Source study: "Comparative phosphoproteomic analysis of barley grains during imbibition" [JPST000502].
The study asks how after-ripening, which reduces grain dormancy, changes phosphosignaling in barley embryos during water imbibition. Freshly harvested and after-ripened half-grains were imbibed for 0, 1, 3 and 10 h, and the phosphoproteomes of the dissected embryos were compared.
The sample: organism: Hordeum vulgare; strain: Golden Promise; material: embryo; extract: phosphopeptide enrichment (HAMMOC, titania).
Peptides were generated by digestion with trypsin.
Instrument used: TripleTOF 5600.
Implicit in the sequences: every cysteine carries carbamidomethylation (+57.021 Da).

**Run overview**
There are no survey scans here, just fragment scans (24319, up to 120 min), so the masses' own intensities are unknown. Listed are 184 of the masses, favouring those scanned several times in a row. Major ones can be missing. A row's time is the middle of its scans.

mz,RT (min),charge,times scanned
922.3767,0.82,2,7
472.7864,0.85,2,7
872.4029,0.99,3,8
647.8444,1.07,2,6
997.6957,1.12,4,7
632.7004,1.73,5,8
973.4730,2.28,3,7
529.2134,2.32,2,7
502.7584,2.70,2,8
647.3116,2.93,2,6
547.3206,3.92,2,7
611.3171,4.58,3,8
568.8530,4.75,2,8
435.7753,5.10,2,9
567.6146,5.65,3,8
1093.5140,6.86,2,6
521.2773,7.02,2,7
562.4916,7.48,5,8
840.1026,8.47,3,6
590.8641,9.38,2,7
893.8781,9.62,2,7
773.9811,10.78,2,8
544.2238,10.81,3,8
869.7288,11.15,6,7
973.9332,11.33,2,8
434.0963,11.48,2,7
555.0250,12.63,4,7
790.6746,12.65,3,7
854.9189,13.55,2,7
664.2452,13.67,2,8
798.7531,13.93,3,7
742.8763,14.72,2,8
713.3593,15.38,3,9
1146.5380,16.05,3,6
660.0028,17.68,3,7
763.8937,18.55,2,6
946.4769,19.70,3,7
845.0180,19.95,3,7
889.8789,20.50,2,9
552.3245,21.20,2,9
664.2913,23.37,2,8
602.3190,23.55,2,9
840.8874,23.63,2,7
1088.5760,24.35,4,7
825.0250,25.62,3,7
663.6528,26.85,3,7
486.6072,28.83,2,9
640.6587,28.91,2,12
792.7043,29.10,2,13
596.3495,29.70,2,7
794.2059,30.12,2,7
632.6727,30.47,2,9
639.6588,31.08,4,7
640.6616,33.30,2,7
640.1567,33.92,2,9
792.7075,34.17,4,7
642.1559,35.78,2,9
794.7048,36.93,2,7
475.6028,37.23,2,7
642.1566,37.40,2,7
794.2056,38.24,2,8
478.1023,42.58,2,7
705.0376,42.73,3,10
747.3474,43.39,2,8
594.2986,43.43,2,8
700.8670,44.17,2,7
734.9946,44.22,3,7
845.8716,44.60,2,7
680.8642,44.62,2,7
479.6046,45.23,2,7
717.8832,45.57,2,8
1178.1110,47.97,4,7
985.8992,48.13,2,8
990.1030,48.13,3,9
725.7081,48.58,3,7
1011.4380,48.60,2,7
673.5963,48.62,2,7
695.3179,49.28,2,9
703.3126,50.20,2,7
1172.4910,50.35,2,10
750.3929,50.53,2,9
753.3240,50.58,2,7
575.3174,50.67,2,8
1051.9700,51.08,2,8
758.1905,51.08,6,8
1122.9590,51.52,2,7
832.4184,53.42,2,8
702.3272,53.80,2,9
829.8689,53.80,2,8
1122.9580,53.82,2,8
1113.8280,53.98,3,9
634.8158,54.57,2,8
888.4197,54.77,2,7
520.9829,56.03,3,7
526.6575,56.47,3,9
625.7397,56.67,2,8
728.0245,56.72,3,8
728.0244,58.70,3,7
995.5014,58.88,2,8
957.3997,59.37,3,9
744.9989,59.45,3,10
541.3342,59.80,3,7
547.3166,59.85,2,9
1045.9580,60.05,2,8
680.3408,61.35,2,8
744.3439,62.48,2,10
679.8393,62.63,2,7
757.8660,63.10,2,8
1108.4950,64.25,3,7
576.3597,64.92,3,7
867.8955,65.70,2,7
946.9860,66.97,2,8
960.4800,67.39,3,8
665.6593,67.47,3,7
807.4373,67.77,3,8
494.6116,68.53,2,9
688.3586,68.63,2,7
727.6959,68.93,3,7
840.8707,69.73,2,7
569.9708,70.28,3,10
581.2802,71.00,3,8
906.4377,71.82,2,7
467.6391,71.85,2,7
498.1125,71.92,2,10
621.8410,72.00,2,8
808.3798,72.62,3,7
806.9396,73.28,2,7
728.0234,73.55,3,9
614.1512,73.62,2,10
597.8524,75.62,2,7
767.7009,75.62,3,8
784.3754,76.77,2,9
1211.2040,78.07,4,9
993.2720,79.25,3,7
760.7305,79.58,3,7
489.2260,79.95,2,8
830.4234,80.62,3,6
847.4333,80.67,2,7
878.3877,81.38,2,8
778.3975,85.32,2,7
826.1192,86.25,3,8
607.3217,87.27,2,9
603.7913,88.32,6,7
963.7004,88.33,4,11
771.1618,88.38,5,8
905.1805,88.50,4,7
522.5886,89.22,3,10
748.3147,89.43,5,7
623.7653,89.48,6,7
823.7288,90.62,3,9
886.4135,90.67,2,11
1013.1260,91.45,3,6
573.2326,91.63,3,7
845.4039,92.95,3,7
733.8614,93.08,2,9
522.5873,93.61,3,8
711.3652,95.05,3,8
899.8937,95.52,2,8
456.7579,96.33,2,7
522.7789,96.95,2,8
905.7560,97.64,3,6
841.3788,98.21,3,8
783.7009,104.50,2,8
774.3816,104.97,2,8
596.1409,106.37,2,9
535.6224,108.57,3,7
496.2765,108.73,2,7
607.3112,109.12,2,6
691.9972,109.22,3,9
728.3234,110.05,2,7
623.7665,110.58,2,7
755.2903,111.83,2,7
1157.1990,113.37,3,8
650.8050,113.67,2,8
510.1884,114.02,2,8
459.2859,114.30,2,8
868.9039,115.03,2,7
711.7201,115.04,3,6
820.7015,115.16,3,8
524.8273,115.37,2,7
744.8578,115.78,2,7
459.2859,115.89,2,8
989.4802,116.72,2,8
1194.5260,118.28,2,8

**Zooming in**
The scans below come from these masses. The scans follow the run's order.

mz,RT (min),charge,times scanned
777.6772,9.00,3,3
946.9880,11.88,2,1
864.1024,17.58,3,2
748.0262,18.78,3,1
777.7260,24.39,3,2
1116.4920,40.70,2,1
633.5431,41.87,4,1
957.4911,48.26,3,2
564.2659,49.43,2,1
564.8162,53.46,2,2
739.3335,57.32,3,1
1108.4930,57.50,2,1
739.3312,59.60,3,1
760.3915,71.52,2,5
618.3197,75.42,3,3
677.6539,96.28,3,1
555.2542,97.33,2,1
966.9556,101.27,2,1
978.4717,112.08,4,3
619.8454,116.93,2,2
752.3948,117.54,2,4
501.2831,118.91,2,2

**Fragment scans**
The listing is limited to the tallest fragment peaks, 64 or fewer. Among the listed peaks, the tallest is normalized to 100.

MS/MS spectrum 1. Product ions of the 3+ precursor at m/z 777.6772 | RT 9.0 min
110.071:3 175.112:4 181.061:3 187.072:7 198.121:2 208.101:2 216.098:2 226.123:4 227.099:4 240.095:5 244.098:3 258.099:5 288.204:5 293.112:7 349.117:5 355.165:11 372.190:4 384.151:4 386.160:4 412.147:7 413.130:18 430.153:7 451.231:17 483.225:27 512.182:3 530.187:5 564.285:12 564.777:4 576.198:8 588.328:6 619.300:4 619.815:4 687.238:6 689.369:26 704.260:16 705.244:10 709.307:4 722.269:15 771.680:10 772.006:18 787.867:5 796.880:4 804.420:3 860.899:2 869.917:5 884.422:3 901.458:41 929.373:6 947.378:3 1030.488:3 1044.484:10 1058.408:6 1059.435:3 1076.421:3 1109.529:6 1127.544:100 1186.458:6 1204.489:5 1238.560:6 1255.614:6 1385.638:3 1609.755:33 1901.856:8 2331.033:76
Candidate peptides:
1) QDGEYEPQEQPEPDTHYIR, very strong
Peak labels:
- imm. H, 110.071
- internal GE, 187.072
- a2+, 216.098
- y2+, 288.204
- internal EPQ, 355.165
- b4-H2O+, 412.147
- b4-NH3+, 413.130
- b4+, 430.153
- y7++, 451.231
- internal PQEQ, 483.225
- y9++, 564.285
- b5-NH3+, 576.198
- y4+, 588.328
- y10-H2O++, 619.300
- y5+, 689.369
- b6-H2O+, 704.260
- b6-NH3+, 705.244
- b6+, 722.269
- precursor-H2O+++, 771.680
- precursor-NH3+++, 772.006
- y13-NH3++, 796.880
- y14-H2O++, 860.899
- y14++, 869.917
- y7-NH3+, 884.422
- y7+, 901.458
- b8-H2O+, 929.373
- b8+, 947.378
- y8+, 1030.488
- y17++, 1044.484
- b9-H2O+, 1058.408
- b9+, 1076.421
- y9-H2O+, 1109.529
- y9+, 1127.544
- b10-H2O+, 1186.458
- b10+, 1204.489
- y10-NH3+, 1238.560
- y10+, 1255.614
- y13+, 1609.755
- y15+, 1901.856
- precursor+, 2331.033

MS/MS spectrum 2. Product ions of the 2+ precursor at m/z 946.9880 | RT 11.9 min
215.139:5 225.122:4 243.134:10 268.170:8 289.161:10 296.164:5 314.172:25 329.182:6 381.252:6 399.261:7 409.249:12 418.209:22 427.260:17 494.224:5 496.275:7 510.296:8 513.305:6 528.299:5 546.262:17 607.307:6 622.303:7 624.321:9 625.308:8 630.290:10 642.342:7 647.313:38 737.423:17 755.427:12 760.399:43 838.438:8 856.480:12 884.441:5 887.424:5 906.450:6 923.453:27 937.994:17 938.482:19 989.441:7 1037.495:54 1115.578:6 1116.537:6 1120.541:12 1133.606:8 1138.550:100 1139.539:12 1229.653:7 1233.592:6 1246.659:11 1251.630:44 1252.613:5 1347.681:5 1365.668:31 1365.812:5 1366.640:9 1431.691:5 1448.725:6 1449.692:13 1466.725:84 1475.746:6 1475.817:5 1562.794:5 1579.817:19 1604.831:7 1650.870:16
Candidate peptides:
1) ELAITNLTNYLTQENR, very strong
Peak labels:
- a2+, 215.139
- b2-H2O+, 225.122
- b2+, 243.134
- y2+, 289.161
- b3-H2O+, 296.164
- b3+, 314.172
- internal ITN, 329.182
- a4+, 399.261
- b4-H2O+, 409.249
- y3+, 418.209
- b4+, 427.260
- b5-H2O+, 510.296
- b5+, 528.299
- y4+, 546.262
- b6-NH3+, 625.308
- y5-NH3+, 630.290
- b6+, 642.342
- y5+, 647.313
- b7-H2O+, 737.423
- b7+, 755.427
- y6+, 760.399
- b8+, 856.480
- y7+, 923.453
- precursor-H2O++, 937.994
- precursor-NH3++, 938.482
- y8+, 1037.495
- b10-H2O+, 1115.578
- b10-NH3+, 1116.537
- y9-H2O+, 1120.541
- b10+, 1133.606
- y9+, 1138.550
- b11-NH3+, 1229.653
- b11+, 1246.659
- y10+, 1251.630
- y11-H2O+, 1347.681
- y11+, 1365.668
- y12-H2O+, 1448.725
- y12-NH3+, 1449.692
- y12+, 1466.725
- b13+, 1475.746
- y13-NH3+, 1562.794
- y13+, 1579.817
- b14+, 1604.831
- y14+, 1650.870

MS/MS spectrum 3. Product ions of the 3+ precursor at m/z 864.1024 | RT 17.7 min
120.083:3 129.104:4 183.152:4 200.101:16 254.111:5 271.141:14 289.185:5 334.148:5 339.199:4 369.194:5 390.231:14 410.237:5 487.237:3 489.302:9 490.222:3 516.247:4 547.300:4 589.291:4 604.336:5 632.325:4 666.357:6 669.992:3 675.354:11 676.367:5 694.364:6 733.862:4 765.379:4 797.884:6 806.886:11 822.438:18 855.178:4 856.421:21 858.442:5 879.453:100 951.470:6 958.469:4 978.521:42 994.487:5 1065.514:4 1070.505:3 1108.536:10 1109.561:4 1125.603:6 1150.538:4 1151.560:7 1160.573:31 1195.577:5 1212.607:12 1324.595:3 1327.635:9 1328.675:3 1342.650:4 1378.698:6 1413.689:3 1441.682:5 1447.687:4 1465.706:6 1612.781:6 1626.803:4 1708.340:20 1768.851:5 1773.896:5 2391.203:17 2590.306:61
Candidate peptides:
1) AQAPIQAHFGELDSFVGFADVTAAK, very strong
Peak labels:
- imm. F, 120.083
- b2+, 200.101
- b3-NH3+, 254.111
- b3+, 271.141
- y3+, 289.185
- internal PIQ, 339.199
- y4+, 390.231
- internal QAPI, 410.237
- y5+, 489.302
- internal PIQAH, 547.300
- y6+, 604.336
- b12++, 632.325
- internal PIQAHF, 694.364
- b15-H2O++, 797.884
- b15++, 806.886
- y8+, 822.438
- b16++, 856.421
- precursor-NH3+++, 858.442
- y9+, 879.453
- b18++, 958.469
- y10+, 978.521
- y11+, 1125.603
- b22++, 1151.560
- y22++, 1160.573
- y12-NH3+, 1195.577
- y12+, 1212.607
- y13+, 1327.635
- b13+, 1378.698
- b14-H2O+, 1447.687
- b14+, 1465.706
- b15+, 1612.781
- y16+, 1626.803
- b17+, 1768.851
- y17+, 1773.896
- y23+, 2391.203

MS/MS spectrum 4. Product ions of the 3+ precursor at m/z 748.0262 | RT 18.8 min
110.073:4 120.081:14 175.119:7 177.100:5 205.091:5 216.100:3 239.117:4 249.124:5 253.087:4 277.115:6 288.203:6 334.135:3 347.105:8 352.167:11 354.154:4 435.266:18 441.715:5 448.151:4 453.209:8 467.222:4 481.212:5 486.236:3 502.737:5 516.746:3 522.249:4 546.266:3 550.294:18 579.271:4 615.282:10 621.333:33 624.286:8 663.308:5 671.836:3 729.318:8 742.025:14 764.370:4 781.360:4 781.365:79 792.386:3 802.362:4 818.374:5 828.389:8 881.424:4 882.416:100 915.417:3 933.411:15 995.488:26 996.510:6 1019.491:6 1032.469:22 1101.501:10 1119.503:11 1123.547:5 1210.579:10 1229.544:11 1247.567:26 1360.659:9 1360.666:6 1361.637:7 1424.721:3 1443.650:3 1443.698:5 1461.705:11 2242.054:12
Candidate peptides:
1) GFFEVTHDVSQLTCADFLR, very strong
Peak labels:
- imm. H, 110.073
- imm. F, 120.081
- y1+, 175.119
- a2+, 177.100
- internal SQ, 216.100
- internal FE-CO, 249.124
- internal FE, 277.115
- y2+, 288.203
- b3+, 352.167
- y3+, 435.266
- y7++, 441.715
- internal TCAD, 448.151
- a4+, 453.209
- internal EVTH, 467.222
- b4+, 481.212
- b9++, 516.746
- y4+, 550.294
- b11-H2O++, 615.282
- y5+, 621.333
- b11++, 624.286
- b6-H2O+, 663.308
- b12-H2O++, 671.836
- precursor-H2O+++, 742.025
- y6+, 781.365
- b14-H2O++, 802.362
- b7+, 818.374
- y15++, 881.424
- y7+, 882.416
- b8-H2O+, 915.417
- b8+, 933.411
- y8+, 995.488
- y17++, 1019.491
- b9+, 1032.469
- b10-H2O+, 1101.501
- b10+, 1119.503
- y9+, 1123.547
- y10+, 1210.579
- b11-H2O+, 1229.544
- b11+, 1247.567
- b12+, 1360.659
- b13-H2O+, 1443.698
- b13+, 1461.705
- precursor+, 2242.054

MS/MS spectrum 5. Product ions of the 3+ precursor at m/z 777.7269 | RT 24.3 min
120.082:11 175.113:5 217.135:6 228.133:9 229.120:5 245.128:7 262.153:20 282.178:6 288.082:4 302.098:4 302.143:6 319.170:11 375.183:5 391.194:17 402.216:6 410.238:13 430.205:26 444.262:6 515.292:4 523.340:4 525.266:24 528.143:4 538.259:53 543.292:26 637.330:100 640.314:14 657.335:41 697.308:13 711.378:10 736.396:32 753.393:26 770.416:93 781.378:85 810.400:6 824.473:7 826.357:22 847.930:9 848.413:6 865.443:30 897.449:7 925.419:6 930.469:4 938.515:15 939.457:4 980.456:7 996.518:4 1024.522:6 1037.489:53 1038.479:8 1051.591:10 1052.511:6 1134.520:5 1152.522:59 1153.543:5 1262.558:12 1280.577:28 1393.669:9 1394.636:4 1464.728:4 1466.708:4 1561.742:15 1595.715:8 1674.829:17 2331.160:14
Candidate peptides:
1) LNPFGQIPALQDGDEVVFESR, very strong
Peak labels:
- imm. F, 120.082
- b2+, 228.133
- internal EV, 229.120
- y2-NH3+, 245.128
- y2+, 262.153
- internal IPA, 282.178
- internal DGD, 288.082
- internal GDE, 302.098
- y5++, 319.170
- y3+, 391.194
- internal QIPA, 410.238
- internal PFGQ, 430.205
- internal PALQD, 525.266
- y4+, 538.259
- internal PFGQI, 543.292
- y5+, 637.330
- b6-NH3+, 640.314
- b6+, 657.335
- y6+, 736.396
- b7-NH3+, 753.393
- b7+, 770.416
- y14++, 781.378
- y7-NH3+, 848.413
- y7+, 865.443
- y17++, 930.469
- b9+, 938.515
- y8+, 980.456
- y9+, 1037.489
- b10+, 1051.591
- y19++, 1052.511
- y10-H2O+, 1134.520
- y10+, 1152.522
- y11-H2O+, 1262.558
- y11+, 1280.577
- y12+, 1393.669
- b14+, 1466.708
- y14+, 1561.742
- y15+, 1674.829
- precursor+, 2331.160

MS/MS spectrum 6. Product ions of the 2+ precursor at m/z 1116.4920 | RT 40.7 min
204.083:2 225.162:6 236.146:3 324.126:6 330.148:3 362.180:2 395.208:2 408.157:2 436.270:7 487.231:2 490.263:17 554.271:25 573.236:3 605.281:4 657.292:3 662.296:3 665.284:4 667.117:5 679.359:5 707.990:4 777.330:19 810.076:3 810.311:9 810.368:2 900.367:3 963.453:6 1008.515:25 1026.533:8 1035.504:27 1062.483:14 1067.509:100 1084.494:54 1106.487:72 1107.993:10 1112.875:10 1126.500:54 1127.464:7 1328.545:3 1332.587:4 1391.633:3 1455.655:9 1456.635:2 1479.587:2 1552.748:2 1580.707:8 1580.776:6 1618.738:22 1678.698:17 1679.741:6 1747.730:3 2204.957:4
Candidate peptides:
1) PRS[Phospho]LAGDLTDPEM[Oxidation]AQPYM[Oxidation]K, strong
Peak labels:
- b2-H2O+, 236.146
- internal PYM[Oxidation], 408.157
- b4-H3PO4+, 436.270
- b9-H2O++, 487.231
- y4-CH4SO+, 490.263
- y4+, 554.271
- internal PEM[Oxidation]AQ, 573.236
- b5+, 605.281
- b6+, 662.296
- y5-NH3+, 665.284
- b7-H3PO4+, 679.359
- b7+, 777.330
- b10-H3PO4+, 1008.515
- precursor-H3PO4++, 1067.509
- precursor-CH4SO++, 1084.494
- b10+, 1106.487
- precursor-NH3++, 1107.993
- y9+, 1126.500
- b12+, 1332.587
- y12+, 1455.655
- b15-H3PO4+, 1580.707
- b15+, 1678.698

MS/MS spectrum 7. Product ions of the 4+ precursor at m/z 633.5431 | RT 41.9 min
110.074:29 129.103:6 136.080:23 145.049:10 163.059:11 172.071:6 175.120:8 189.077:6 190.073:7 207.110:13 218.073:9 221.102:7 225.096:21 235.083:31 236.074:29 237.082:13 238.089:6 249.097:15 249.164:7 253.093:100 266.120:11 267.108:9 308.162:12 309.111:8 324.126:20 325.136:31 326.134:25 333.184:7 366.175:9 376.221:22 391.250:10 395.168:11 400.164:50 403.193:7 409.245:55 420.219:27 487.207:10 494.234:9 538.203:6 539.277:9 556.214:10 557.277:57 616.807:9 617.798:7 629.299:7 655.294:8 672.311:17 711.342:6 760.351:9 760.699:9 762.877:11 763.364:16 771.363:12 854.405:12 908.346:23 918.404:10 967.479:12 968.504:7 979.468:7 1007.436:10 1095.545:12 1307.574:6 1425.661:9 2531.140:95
Candidate peptides:
1) DHFSSYGNVVEHQIM[Oxidation]VDHSTGR, strong
Peak labels:
- imm. H, 110.074
- internal GN, 172.071
- y1+, 175.120
- a2+, 225.096
- b2-H2O+, 235.083
- internal EH-H2O, 249.097
- b2+, 253.093
- internal EH, 267.108
- y3+, 333.184
- internal VEH, 366.175
- internal EHQ, 395.168
- b3+, 400.164
- y4-NH3+, 403.193
- y4+, 420.219
- internal VEHQ, 494.234
- y5-H2O+, 539.277
- b5-H2O+, 556.214
- y5+, 557.277
- y6+, 672.311
- y19+++, 711.342
- y20+++, 760.351
- y13++, 762.877
- y7+, 771.363
- b8+, 908.346
- y8+, 918.404
- y17++, 979.468
- b9+, 1007.436
- y12+, 1425.661
- precursor+, 2531.140

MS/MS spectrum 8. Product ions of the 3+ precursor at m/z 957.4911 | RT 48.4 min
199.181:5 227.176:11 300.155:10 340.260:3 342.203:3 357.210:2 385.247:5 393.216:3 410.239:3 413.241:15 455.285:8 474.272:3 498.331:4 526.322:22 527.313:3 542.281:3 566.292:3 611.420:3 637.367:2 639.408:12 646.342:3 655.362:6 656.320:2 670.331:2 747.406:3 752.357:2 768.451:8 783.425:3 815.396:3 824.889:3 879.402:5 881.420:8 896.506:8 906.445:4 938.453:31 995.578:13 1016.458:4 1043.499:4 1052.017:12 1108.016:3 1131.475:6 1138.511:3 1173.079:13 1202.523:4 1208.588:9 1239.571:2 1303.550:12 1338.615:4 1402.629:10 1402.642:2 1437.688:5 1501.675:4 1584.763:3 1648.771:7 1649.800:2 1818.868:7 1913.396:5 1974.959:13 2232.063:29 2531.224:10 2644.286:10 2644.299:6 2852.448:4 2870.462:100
Candidate peptides:
1) IILDAIEQVGGIFVVTADHGNAEDM[Oxidation]VK, very strong
Peak labels:
- a2+, 199.181
- b2+, 227.176
- internal LDA, 300.155
- b3+, 340.260
- internal ILD, 342.203
- y3+, 393.216
- internal ILDA, 413.241
- b4+, 455.285
- a5+, 498.331
- b5+, 526.322
- b6+, 639.408
- b7+, 768.451
- y15++, 824.889
- y8+, 879.402
- y16++, 881.420
- b8+, 896.506
- y18-CH4SO++, 906.445
- y18++, 938.453
- b9+, 995.578
- y9+, 1016.458
- y20-NH3++, 1043.499
- y20++, 1052.017
- y21-NH3++, 1108.016
- y10+, 1131.475
- y11-CH4SO+, 1138.511
- y22++, 1173.079
- y11+, 1202.523
- y23++, 1208.588
- y12+, 1303.550
- y13+, 1402.629
- y14+, 1501.675
- y15-CH4SO+, 1584.763
- y15+, 1648.771
- y17+, 1818.868
- y19+, 1974.959
- y21+, 2232.063
- y24+, 2531.224
- y25+, 2644.286
- precursor+, 2870.462

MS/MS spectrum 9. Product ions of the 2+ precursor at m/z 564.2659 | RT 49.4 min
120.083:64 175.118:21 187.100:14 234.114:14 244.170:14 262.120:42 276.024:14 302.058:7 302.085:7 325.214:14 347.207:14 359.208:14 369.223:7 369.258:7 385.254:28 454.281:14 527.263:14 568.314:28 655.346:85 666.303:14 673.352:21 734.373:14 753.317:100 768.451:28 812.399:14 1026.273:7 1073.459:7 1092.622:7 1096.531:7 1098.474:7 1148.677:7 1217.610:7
Candidate peptides:
1) GGFLSNS[Phospho]PLR, very strong
Peak labels:
- imm. F, 120.083
- y1+, 175.118
- b3+, 262.120
- y3+, 385.254
- y4-H3PO4+, 454.281
- y5-H3PO4+, 568.314
- y6-H3PO4+, 655.346
- y5+, 666.303
- y6+, 753.317
- y7-H3PO4+, 768.451

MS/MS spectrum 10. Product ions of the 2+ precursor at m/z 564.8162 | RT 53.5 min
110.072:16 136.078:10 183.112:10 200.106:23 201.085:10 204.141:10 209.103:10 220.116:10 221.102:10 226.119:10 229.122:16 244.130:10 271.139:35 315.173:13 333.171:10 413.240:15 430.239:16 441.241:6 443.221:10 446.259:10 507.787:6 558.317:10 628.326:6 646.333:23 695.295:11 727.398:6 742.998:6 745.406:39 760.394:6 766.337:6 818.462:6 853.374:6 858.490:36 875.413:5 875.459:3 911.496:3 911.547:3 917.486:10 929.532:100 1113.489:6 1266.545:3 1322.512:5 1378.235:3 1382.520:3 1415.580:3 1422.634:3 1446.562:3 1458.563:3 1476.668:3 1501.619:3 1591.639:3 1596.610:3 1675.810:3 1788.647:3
Candidate peptides:
1) AQALVEALEGK, very strong
Peak labels:
- b2+, 200.106
- internal EA, 201.085
- b3+, 271.139
- y3+, 333.171
- internal ALVE, 413.240
- y4+, 446.259
- y6-H2O+, 628.326
- y6+, 646.333
- y7-H2O+, 727.398
- y7+, 745.406
- y8+, 858.490
- y9+, 929.532

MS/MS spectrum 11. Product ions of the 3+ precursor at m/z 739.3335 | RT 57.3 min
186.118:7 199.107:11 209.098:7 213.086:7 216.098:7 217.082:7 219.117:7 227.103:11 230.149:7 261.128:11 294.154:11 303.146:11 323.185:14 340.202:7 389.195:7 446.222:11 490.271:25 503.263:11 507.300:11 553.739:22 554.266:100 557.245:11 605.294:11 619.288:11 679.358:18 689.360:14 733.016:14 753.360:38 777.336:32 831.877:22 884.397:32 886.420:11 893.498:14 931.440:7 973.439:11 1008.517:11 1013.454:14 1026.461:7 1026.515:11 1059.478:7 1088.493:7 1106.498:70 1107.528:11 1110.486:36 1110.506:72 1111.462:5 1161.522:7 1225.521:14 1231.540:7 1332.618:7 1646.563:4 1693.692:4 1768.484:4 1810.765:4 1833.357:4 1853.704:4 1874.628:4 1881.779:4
Against scan 6, the neutral mass is about 15.99 Da lighter. Shared peaks include scan 6's b5+, b7+, b10+ and y4+. Moved by the same mass: scan 6's y9+ to 1110.486.
Candidate peptides:
1) PRS[Phospho]LAGDLTDPEMAQPYM[Oxidation]K, very strong
Peak labels:
- internal PE-CO, 199.107
- internal TD, 217.082
- internal PE, 227.103
- y2+, 294.154
- b5++, 303.146
- b3-H3PO4+, 323.185
- y4-CH4SO+, 490.271
- b5-H3PO4+, 507.300
- b10++, 553.739
- y4+, 554.266
- internal PEMAQ, 557.245
- b5+, 605.294
- b7-H3PO4+, 679.358
- y6+, 753.360
- b7+, 777.336
- b15++, 831.877
- y7+, 884.397
- b9-H3PO4+, 893.498
- b9-H2O+, 973.439
- b10-H3PO4+, 1008.517
- y8+, 1013.454
- b10-H2O+, 1088.493
- b10+, 1106.498
- y9+, 1110.486
- y10+, 1225.521

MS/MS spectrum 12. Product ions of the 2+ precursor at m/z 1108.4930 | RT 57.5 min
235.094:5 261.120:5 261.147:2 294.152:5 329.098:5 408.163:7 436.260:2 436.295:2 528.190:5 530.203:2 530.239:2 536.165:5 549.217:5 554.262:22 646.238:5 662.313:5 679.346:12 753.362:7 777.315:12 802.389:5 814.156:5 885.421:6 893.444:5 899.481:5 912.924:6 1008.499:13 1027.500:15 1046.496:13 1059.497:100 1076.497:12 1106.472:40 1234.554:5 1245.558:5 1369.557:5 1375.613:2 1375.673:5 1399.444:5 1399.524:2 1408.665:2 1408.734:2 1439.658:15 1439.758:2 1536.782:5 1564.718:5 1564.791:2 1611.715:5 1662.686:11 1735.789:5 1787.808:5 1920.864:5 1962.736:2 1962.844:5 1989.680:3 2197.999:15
The same neutral mass as scan 11, at another charge and at about the same time. Shared peaks include that scan's y2+, y4+ and y6+.
Candidate peptides:
1) PRS[Phospho]LAGDLTDPEMAQPYM[Oxidation]K, very strong
Peak labels:
- y2+, 294.152
- b4-H3PO4+, 436.260
- y4+, 554.262
- b6+, 662.313
- b7-H3PO4+, 679.346
- y6+, 753.362
- b7+, 777.315
- b17-H3PO4++, 912.924
- b10-H3PO4+, 1008.499
- y9-CH4SO+, 1046.496
- precursor-H3PO4++, 1059.497
- precursor-CH4SO++, 1076.497
- b10+, 1106.472
- y12+, 1439.658
- b15-H3PO4+, 1564.718
- y14+, 1611.715
- y17+, 1962.844

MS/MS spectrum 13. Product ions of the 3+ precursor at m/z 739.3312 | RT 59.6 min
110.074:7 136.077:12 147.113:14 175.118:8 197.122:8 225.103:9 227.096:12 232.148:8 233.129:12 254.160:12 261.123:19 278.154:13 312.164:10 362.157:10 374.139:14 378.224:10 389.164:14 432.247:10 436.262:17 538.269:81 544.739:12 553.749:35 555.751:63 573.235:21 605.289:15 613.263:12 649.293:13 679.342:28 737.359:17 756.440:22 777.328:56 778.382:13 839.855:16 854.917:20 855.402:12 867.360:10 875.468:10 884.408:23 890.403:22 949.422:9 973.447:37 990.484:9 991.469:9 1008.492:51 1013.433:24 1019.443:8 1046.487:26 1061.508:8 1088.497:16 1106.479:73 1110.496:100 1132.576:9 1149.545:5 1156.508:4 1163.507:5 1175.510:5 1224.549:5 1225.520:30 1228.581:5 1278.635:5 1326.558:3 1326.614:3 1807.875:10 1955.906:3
The same precursor as scan 11, but 2 min later. A modification may sit on another residue here, which would move the fragments between the two sites. The peaks in common include scan 11's b5+, b7+, b10+, b10++, y7+, y8+, y9+ and y10+.
Candidate peptides:
1) PRS[Phospho]LAGDLTDPEM[Oxidation]AQPYMK, very strong
Peak labels:
- imm. Y, 136.077
- y1+, 147.113
- b2+, 254.160
- y2-NH3+, 261.123
- y2+, 278.154
- internal PEM[Oxidation], 374.139
- b7++, 389.164
- b4-H3PO4+, 436.262
- y4+, 538.269
- b10-H2O++, 544.739
- b10++, 553.749
- y9++, 555.751
- internal PEM[Oxidation]AQ, 573.235
- b5+, 605.289
- y10++, 613.263
- y5-NH3+, 649.293
- b7-H3PO4+, 679.342
- y6+, 737.359
- b7+, 777.328
- b15++, 839.855
- y7-NH3+, 867.360
- y7+, 884.408
- b8+, 890.403
- b9-H2O+, 973.447
- b9+, 991.469
- b10-H3PO4+, 1008.492
- y8+, 1013.433
- b10-H2O+, 1088.497
- b10+, 1106.479
- y9+, 1110.496
- y10+, 1225.520
- y11+, 1326.558

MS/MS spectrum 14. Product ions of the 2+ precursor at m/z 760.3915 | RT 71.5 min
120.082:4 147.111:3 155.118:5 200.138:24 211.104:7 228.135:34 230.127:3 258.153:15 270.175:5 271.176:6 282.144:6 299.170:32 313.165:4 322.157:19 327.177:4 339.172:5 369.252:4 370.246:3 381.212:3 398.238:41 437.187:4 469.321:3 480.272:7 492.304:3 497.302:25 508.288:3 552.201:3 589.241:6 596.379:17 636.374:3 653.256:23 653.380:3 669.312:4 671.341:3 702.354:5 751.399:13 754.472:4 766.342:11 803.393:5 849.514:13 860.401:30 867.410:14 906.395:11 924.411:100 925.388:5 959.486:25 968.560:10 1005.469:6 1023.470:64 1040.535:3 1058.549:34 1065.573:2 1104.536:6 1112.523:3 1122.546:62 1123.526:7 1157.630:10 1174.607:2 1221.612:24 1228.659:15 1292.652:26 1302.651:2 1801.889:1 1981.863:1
Candidate peptides:
1) NIAVVVGTITDDM[Oxidation]R, very strong
Peak labels:
- a2+, 200.138
- b2-NH3+, 211.104
- b2+, 228.135
- a3+, 271.176
- b3-NH3+, 282.144
- b3+, 299.170
- y2+, 322.157
- internal AVVV, 369.252
- a4+, 370.246
- b4-NH3+, 381.212
- b4+, 398.238
- y3+, 437.187
- b5-NH3+, 480.272
- b5+, 497.302
- y4+, 552.201
- b6+, 596.379
- b7-NH3+, 636.374
- y5+, 653.256
- precursor-H2O++, 751.399
- y6+, 766.342
- y7-CH4SO+, 803.393
- b9-H2O+, 849.514
- y8-H2O+, 906.395
- y8+, 924.411
- y9-CH4SO+, 959.486
- b10+, 968.560
- y9-H2O+, 1005.469
- y9+, 1023.470
- y10-CH4SO+, 1058.549
- b11-H2O+, 1065.573
- y10-H2O+, 1104.536
- y10+, 1122.546
- y11+, 1221.612
- y12-CH4SO+, 1228.659
- y12+, 1292.652

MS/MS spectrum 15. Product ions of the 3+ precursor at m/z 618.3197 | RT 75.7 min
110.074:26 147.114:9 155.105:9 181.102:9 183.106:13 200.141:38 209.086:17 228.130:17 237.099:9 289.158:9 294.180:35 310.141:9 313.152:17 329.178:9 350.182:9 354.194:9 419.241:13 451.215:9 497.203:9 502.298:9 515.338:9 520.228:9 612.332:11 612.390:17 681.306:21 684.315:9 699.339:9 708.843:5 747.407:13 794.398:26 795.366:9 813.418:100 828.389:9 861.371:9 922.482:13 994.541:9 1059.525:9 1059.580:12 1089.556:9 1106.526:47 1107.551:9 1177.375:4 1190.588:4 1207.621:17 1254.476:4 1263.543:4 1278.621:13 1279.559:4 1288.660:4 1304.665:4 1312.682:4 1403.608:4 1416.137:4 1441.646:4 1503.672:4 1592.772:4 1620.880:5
Candidate peptides:
1) NLPLHATPSQLEEEFK, strong
Peak labels:
- imm. H, 110.074
- y1+, 147.114
- a2+, 200.141
- b2+, 228.130
- y2+, 294.180
- internal PSQ, 313.152
- internal SQL, 329.178
- internal PLHA, 419.241
- y5+, 681.306
- internal PSQLEE, 684.315
- y12-H2O++, 699.339
- b7+, 747.407
- y6+, 794.398
- y14++, 813.418
- y9+, 1106.526
- y11+, 1278.621

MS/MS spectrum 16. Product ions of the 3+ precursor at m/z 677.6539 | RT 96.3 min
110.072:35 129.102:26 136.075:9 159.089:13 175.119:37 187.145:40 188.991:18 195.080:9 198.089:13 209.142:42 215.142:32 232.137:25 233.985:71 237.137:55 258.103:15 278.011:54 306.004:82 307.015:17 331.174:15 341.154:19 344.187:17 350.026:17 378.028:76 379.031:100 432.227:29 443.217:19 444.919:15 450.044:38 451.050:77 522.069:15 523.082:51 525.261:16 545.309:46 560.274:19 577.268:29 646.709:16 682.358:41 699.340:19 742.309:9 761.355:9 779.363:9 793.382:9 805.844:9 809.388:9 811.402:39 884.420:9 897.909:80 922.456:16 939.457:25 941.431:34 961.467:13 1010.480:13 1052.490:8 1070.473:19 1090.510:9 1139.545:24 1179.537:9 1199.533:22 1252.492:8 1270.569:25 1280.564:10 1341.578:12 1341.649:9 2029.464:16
Candidate peptides:
1) HVPENIAAEEGGQQQMHR, very strong
Peak labels:
- imm. H, 110.072
- y1+, 175.119
- a2+, 209.142
- b2+, 237.137
- y3+, 443.217
- internal PENIA, 525.261
- b5+, 577.268
- y5+, 699.340
- y7+, 884.420
- y16++, 897.909
- y8+, 941.431
- b9+, 961.467
- y9+, 1070.473
- b10+, 1090.510
- y10+, 1199.533
- y11+, 1270.569
- y12+, 1341.578
Looks chimeric with: TLEAQEHLAEGR [z=2] - y2+ 232.137, y6+ 682.358, y7+ 811.402, b8+ 922.456, y8+ 939.457, y10+ 1139.545

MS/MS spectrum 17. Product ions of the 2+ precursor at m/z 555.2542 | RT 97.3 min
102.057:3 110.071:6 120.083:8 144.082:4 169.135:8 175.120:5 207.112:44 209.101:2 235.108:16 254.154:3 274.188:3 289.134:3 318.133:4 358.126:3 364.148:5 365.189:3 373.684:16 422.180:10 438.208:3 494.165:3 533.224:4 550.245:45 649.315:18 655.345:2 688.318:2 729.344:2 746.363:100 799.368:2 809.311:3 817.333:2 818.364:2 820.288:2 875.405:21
Candidate peptides:
1) SFEPVGASCR, very strong
Peak labels:
- imm. F, 120.083
- y1+, 175.120
- a2+, 207.112
- b2+, 235.108
- b3+, 364.148
- y7++, 373.684
- y3+, 422.180
- y8++, 438.208
- y5-NH3+, 533.224
- y5+, 550.245
- y6+, 649.315
- b7+, 688.318
- y7-NH3+, 729.344
- y7+, 746.363
- y8+, 875.405

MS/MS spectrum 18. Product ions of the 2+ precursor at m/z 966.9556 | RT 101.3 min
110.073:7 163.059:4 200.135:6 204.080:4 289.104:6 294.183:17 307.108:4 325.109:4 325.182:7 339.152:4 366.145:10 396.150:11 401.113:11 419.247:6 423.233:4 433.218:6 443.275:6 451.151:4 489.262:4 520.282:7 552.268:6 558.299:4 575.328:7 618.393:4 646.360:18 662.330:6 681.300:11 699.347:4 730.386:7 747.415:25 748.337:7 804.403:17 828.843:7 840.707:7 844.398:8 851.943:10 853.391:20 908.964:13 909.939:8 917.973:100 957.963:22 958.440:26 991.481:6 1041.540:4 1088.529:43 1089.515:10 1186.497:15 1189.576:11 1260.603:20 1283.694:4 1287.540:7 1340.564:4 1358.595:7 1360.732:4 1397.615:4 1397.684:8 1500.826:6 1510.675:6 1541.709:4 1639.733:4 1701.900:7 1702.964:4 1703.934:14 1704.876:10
Relative to scan 15, this peptide measures about 79.96 Da heavier. Shared peaks include scan 15's b7+, y2+ and y5+. Shifted by that mass, divided by the ion's charge: that scan's y9+ to 1186.497, y11+ to 1358.595, y14++ to 853.391.
Candidate peptides:
1) NLPLHATPS[Phospho]QLEEEFK, very strong
Peak labels:
- imm. H, 110.073
- y2+, 294.183
- b3+, 325.182
- internal LHAT, 423.233
- internal PLHAT, 520.282
- y4+, 552.268
- b5-NH3+, 558.299
- b5+, 575.328
- b6+, 646.360
- y5+, 681.300
- y12-H3PO4++, 699.347
- b7-NH3+, 730.386
- b7+, 747.415
- y12++, 748.337
- y14-H3PO4++, 804.403
- y14-H2O++, 844.398
- y14++, 853.391
- y15++, 909.939
- precursor-H3PO4++, 917.973
- precursor-H2O++, 957.963
- precursor-NH3++, 958.440
- y8-H3PO4+, 991.481
- b10-H3PO4+, 1041.540
- y9-H3PO4+, 1088.529
- y9+, 1186.497
- y10-H3PO4+, 1189.576
- y11-H3PO4+, 1260.603
- b12-H3PO4+, 1283.694
- y10+, 1287.540
- y11-H2O+, 1340.564
- y11+, 1358.595
- y12-H3PO4+, 1397.684
- b13+, 1510.675
- b14+, 1639.733

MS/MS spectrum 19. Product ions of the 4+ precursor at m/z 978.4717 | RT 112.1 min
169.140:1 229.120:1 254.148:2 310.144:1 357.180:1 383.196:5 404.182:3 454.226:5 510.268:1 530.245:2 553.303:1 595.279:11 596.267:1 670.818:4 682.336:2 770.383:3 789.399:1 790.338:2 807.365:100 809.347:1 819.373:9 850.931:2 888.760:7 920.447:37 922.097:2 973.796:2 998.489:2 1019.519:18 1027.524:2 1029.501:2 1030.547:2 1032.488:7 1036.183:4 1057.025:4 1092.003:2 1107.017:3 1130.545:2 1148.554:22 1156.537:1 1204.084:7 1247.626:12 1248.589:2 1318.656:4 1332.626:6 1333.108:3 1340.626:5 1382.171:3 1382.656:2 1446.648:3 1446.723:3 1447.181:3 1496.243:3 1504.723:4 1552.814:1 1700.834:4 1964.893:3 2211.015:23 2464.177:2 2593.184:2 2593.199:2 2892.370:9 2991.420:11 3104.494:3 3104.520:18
Candidate peptides:
1) RQPAPAPSRS[Phospho]PDPAEPTEVFPVGEAVEVLPDEGAYR, moderate
2) RQPAPAPS[Phospho]RSPDPAEPTEVFPVGEAVEVLPDEGAYR, very weak
Peak labels, assuming the first:
- internal EV, 229.120
- internal VGEA, 357.180
- internal PVGE, 383.196
- y7++, 404.182
- y9++, 510.268
- internal PVGEAV, 553.303
- y5+, 595.279
- b12++, 670.818
- b15-H3PO4++, 770.383
- y7-NH3+, 790.338
- y7+, 807.365
- b15++, 819.373
- y16++, 850.931
- b25+++, 888.760
- y8+, 920.447
- y9+, 1019.519
- y19-H2O++, 1029.501
- b10-H3PO4+, 1030.547
- b19++, 1032.488
- b20-H3PO4++, 1057.025
- y10-H2O+, 1130.545
- y10+, 1148.554
- b22++, 1204.084
- y11+, 1247.626
- y12+, 1318.656
- b25++, 1332.626
- b12+, 1340.626
- b26++, 1382.171
- b28++, 1496.243
- y14+, 1504.723
- y16+, 1700.834
- b18+, 1964.893
- b20+, 2211.015
- b23+, 2464.177
- b24+, 2593.199
- b27+, 2892.370
- b28+, 2991.420
- b29+, 3104.520

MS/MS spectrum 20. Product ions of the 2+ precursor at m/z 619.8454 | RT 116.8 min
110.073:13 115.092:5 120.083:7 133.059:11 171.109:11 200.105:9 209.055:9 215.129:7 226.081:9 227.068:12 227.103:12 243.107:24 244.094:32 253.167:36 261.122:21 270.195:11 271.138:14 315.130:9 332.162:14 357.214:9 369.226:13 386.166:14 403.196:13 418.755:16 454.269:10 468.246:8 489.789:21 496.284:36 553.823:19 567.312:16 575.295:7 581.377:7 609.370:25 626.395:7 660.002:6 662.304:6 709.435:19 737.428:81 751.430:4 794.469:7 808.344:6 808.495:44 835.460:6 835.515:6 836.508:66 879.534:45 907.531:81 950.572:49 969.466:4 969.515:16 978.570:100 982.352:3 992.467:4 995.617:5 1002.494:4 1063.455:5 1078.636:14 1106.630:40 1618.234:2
Candidate peptides:
1) LRPEIQVAAQN, very strong
Peak labels:
- y1+, 133.059
- internal AQ, 200.105
- internal PE, 227.103
- y2-H2O+, 243.107
- y2-NH3+, 244.094
- b2-NH3+, 253.167
- y2+, 261.122
- b2+, 270.195
- y3-NH3+, 315.130
- y3+, 332.162
- b6++, 369.226
- y4-NH3+, 386.166
- y4+, 403.196
- b7++, 418.755
- b8++, 454.269
- internal PEIQ, 468.246
- b9++, 489.789
- b4+, 496.284
- b10++, 553.823
- internal PEIQV, 567.312
- a5+, 581.377
- b5+, 609.370
- a6+, 709.435
- b6+, 737.428
- b7+, 836.508
- b8+, 907.531
- y9+, 969.515
- b9+, 978.570
- a10+, 1078.636
- b10+, 1106.630

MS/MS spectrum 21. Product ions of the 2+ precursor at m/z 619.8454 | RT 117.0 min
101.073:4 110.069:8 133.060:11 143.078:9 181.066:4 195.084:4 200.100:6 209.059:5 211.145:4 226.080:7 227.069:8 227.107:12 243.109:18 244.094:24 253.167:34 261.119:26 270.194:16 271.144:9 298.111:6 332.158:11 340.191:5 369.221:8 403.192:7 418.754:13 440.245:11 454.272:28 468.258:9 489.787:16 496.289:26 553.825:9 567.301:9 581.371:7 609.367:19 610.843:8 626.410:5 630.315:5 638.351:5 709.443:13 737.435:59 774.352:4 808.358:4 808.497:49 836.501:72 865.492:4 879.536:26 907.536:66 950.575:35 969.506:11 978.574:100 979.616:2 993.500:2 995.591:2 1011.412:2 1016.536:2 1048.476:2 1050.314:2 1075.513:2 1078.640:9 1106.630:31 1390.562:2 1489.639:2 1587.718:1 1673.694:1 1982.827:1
The same precursor as scan 20 and at about the same time. The peaks in common include scan 20's b9++, b10+, b10++, y1+, y2+, y3+, y4+ and y9+.
Candidate peptides:
1) LRPEIQVAAQN, very strong
Peak labels:
- y1+, 133.060
- y2-H2O+, 243.109
- y2-NH3+, 244.094
- b2-NH3+, 253.167
- y2+, 261.119
- b2+, 270.194
- y3+, 332.158
- b6++, 369.221
- y4+, 403.192
- b7++, 418.754
- b8++, 454.272
- b9++, 489.787
- b4+, 496.289
- b10++, 553.825
- b5+, 609.367
- precursor-H2O++, 610.843
- y6+, 630.315
- internal PEIQVA, 638.351
- b6+, 737.435
- b7+, 836.501
- b8+, 907.536
- a9+, 950.575
- y9+, 969.506
- b9+, 978.574
- a10+, 1078.640
- b10+, 1106.630

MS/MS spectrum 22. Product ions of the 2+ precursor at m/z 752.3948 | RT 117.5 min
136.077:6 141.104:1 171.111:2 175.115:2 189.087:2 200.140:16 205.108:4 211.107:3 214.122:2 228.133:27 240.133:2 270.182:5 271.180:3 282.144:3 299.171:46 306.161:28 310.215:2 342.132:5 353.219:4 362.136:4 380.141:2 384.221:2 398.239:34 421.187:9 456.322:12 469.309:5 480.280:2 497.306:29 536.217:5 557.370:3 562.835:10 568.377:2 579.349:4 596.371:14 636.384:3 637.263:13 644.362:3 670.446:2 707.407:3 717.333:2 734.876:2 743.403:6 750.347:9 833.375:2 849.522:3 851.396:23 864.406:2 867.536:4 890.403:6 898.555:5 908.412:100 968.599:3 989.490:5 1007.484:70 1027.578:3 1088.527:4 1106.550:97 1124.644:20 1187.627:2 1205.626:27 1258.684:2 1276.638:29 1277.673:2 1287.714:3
Relative to scan 14, the neutral mass is about 15.99 Da lighter. Recurring here: scan 14's b2+, b3+, b4+, b5+ and b6+. Moved by the same mass: that scan's y2+ to 306.161, y3+ to 421.187, y4+ to 536.217, y5+ to 637.263, y6+ to 750.347.
Candidate peptides:
1) NIAVVVGTITDDMR, very strong
Peak labels:
- internal AV, 171.111
- a2+, 200.140
- b2-NH3+, 211.107
- b2+, 228.133
- internal AVV, 270.182
- a3+, 271.180
- b3-NH3+, 282.144
- b3+, 299.171
- y2+, 306.161
- b4+, 398.239
- y3+, 421.187
- b5-NH3+, 480.280
- b5+, 497.306
- y4+, 536.217
- b6-NH3+, 579.349
- b6+, 596.371
- y5+, 637.263
- precursor-H2O++, 743.403
- y6+, 750.347
- y7-H2O+, 833.375
- b9-H2O+, 849.522
- y7+, 851.396
- b9+, 867.536
- y8-H2O+, 890.403
- y8+, 908.412
- y9-H2O+, 989.490
- y9+, 1007.484
- y10-H2O+, 1088.527
- y10+, 1106.550
- y11-H2O+, 1187.627
- y11+, 1205.626
- y12+, 1276.638
Looks chimeric with: DTYPEDLLTPVLK [z=2] - y4+ 456.322, y5+ 557.370, y6+ 670.446, y11+ 1287.714

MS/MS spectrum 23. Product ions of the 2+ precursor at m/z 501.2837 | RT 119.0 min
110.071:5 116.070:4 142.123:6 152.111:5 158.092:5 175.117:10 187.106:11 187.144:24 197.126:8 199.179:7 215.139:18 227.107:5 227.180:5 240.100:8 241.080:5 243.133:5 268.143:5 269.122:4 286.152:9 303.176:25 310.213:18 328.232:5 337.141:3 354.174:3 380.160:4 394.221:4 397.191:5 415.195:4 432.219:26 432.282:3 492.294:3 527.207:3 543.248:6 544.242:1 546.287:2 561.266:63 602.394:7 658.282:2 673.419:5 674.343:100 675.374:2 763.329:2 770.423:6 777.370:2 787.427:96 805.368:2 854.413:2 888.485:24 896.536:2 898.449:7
Candidate peptides:
1) LTIIEEQR, very strong
Peak labels:
- y1-NH3+, 158.092
- y1+, 175.117
- a2+, 187.144
- b2-H2O+, 197.126
- b2+, 215.139
- internal IE, 243.133
- y2-NH3+, 286.152
- y2+, 303.176
- b3-H2O+, 310.213
- y6++, 394.221
- y3-NH3+, 415.195
- y3+, 432.219
- y4-H2O+, 543.248
- y4-NH3+, 544.242
- y4+, 561.266
- y5+, 674.343
- y6+, 787.427
- y7+, 888.485

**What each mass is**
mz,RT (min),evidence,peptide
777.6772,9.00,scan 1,QDGEYEPQEQPEPDTHYIR
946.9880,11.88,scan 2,ELAITNLTNYLTQENR
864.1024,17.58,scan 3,AQAPIQAHFGELDSFVGFADVTAAK
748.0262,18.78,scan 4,GFFEVTHDVSQLTCADFLR
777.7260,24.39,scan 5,LNPFGQIPALQDGDEVVFESR
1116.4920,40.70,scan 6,PRS[Phospho]LAGDLTDPEM[Oxidation]AQPYM[Oxidation]K
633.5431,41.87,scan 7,DHFSSYGNVVEHQIM[Oxidation]VDHSTGR
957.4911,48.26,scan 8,IILDAIEQVGGIFVVTADHGNAEDM[Oxidation]VK
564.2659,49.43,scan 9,GGFLSNS[Phospho]PLR
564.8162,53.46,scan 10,AQALVEALEGK
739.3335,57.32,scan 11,PRS[Phospho]LAGDLTDPEMAQPYM[Oxidation]K
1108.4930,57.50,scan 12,PRS[Phospho]LAGDLTDPEMAQPYM[Oxidation]K
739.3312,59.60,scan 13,PRS[Phospho]LAGDLTDPEM[Oxidation]AQPYMK
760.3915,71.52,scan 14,NIAVVVGTITDDM[Oxidation]R
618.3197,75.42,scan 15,NLPLHATPSQLEEEFK
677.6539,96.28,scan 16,HVPENIAAEEGGQQQMHR
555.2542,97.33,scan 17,SFEPVGASCR
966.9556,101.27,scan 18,NLPLHATPS[Phospho]QLEEEFK
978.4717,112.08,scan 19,RQPAPAPSRS[Phospho]PDPAEPTEVFPVGEAVEVLPDEGAYR (site uncertain)
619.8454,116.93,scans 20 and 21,LRPEIQVAAQN
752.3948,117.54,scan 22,NIAVVVGTITDDMR
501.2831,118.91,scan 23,LTIIEEQR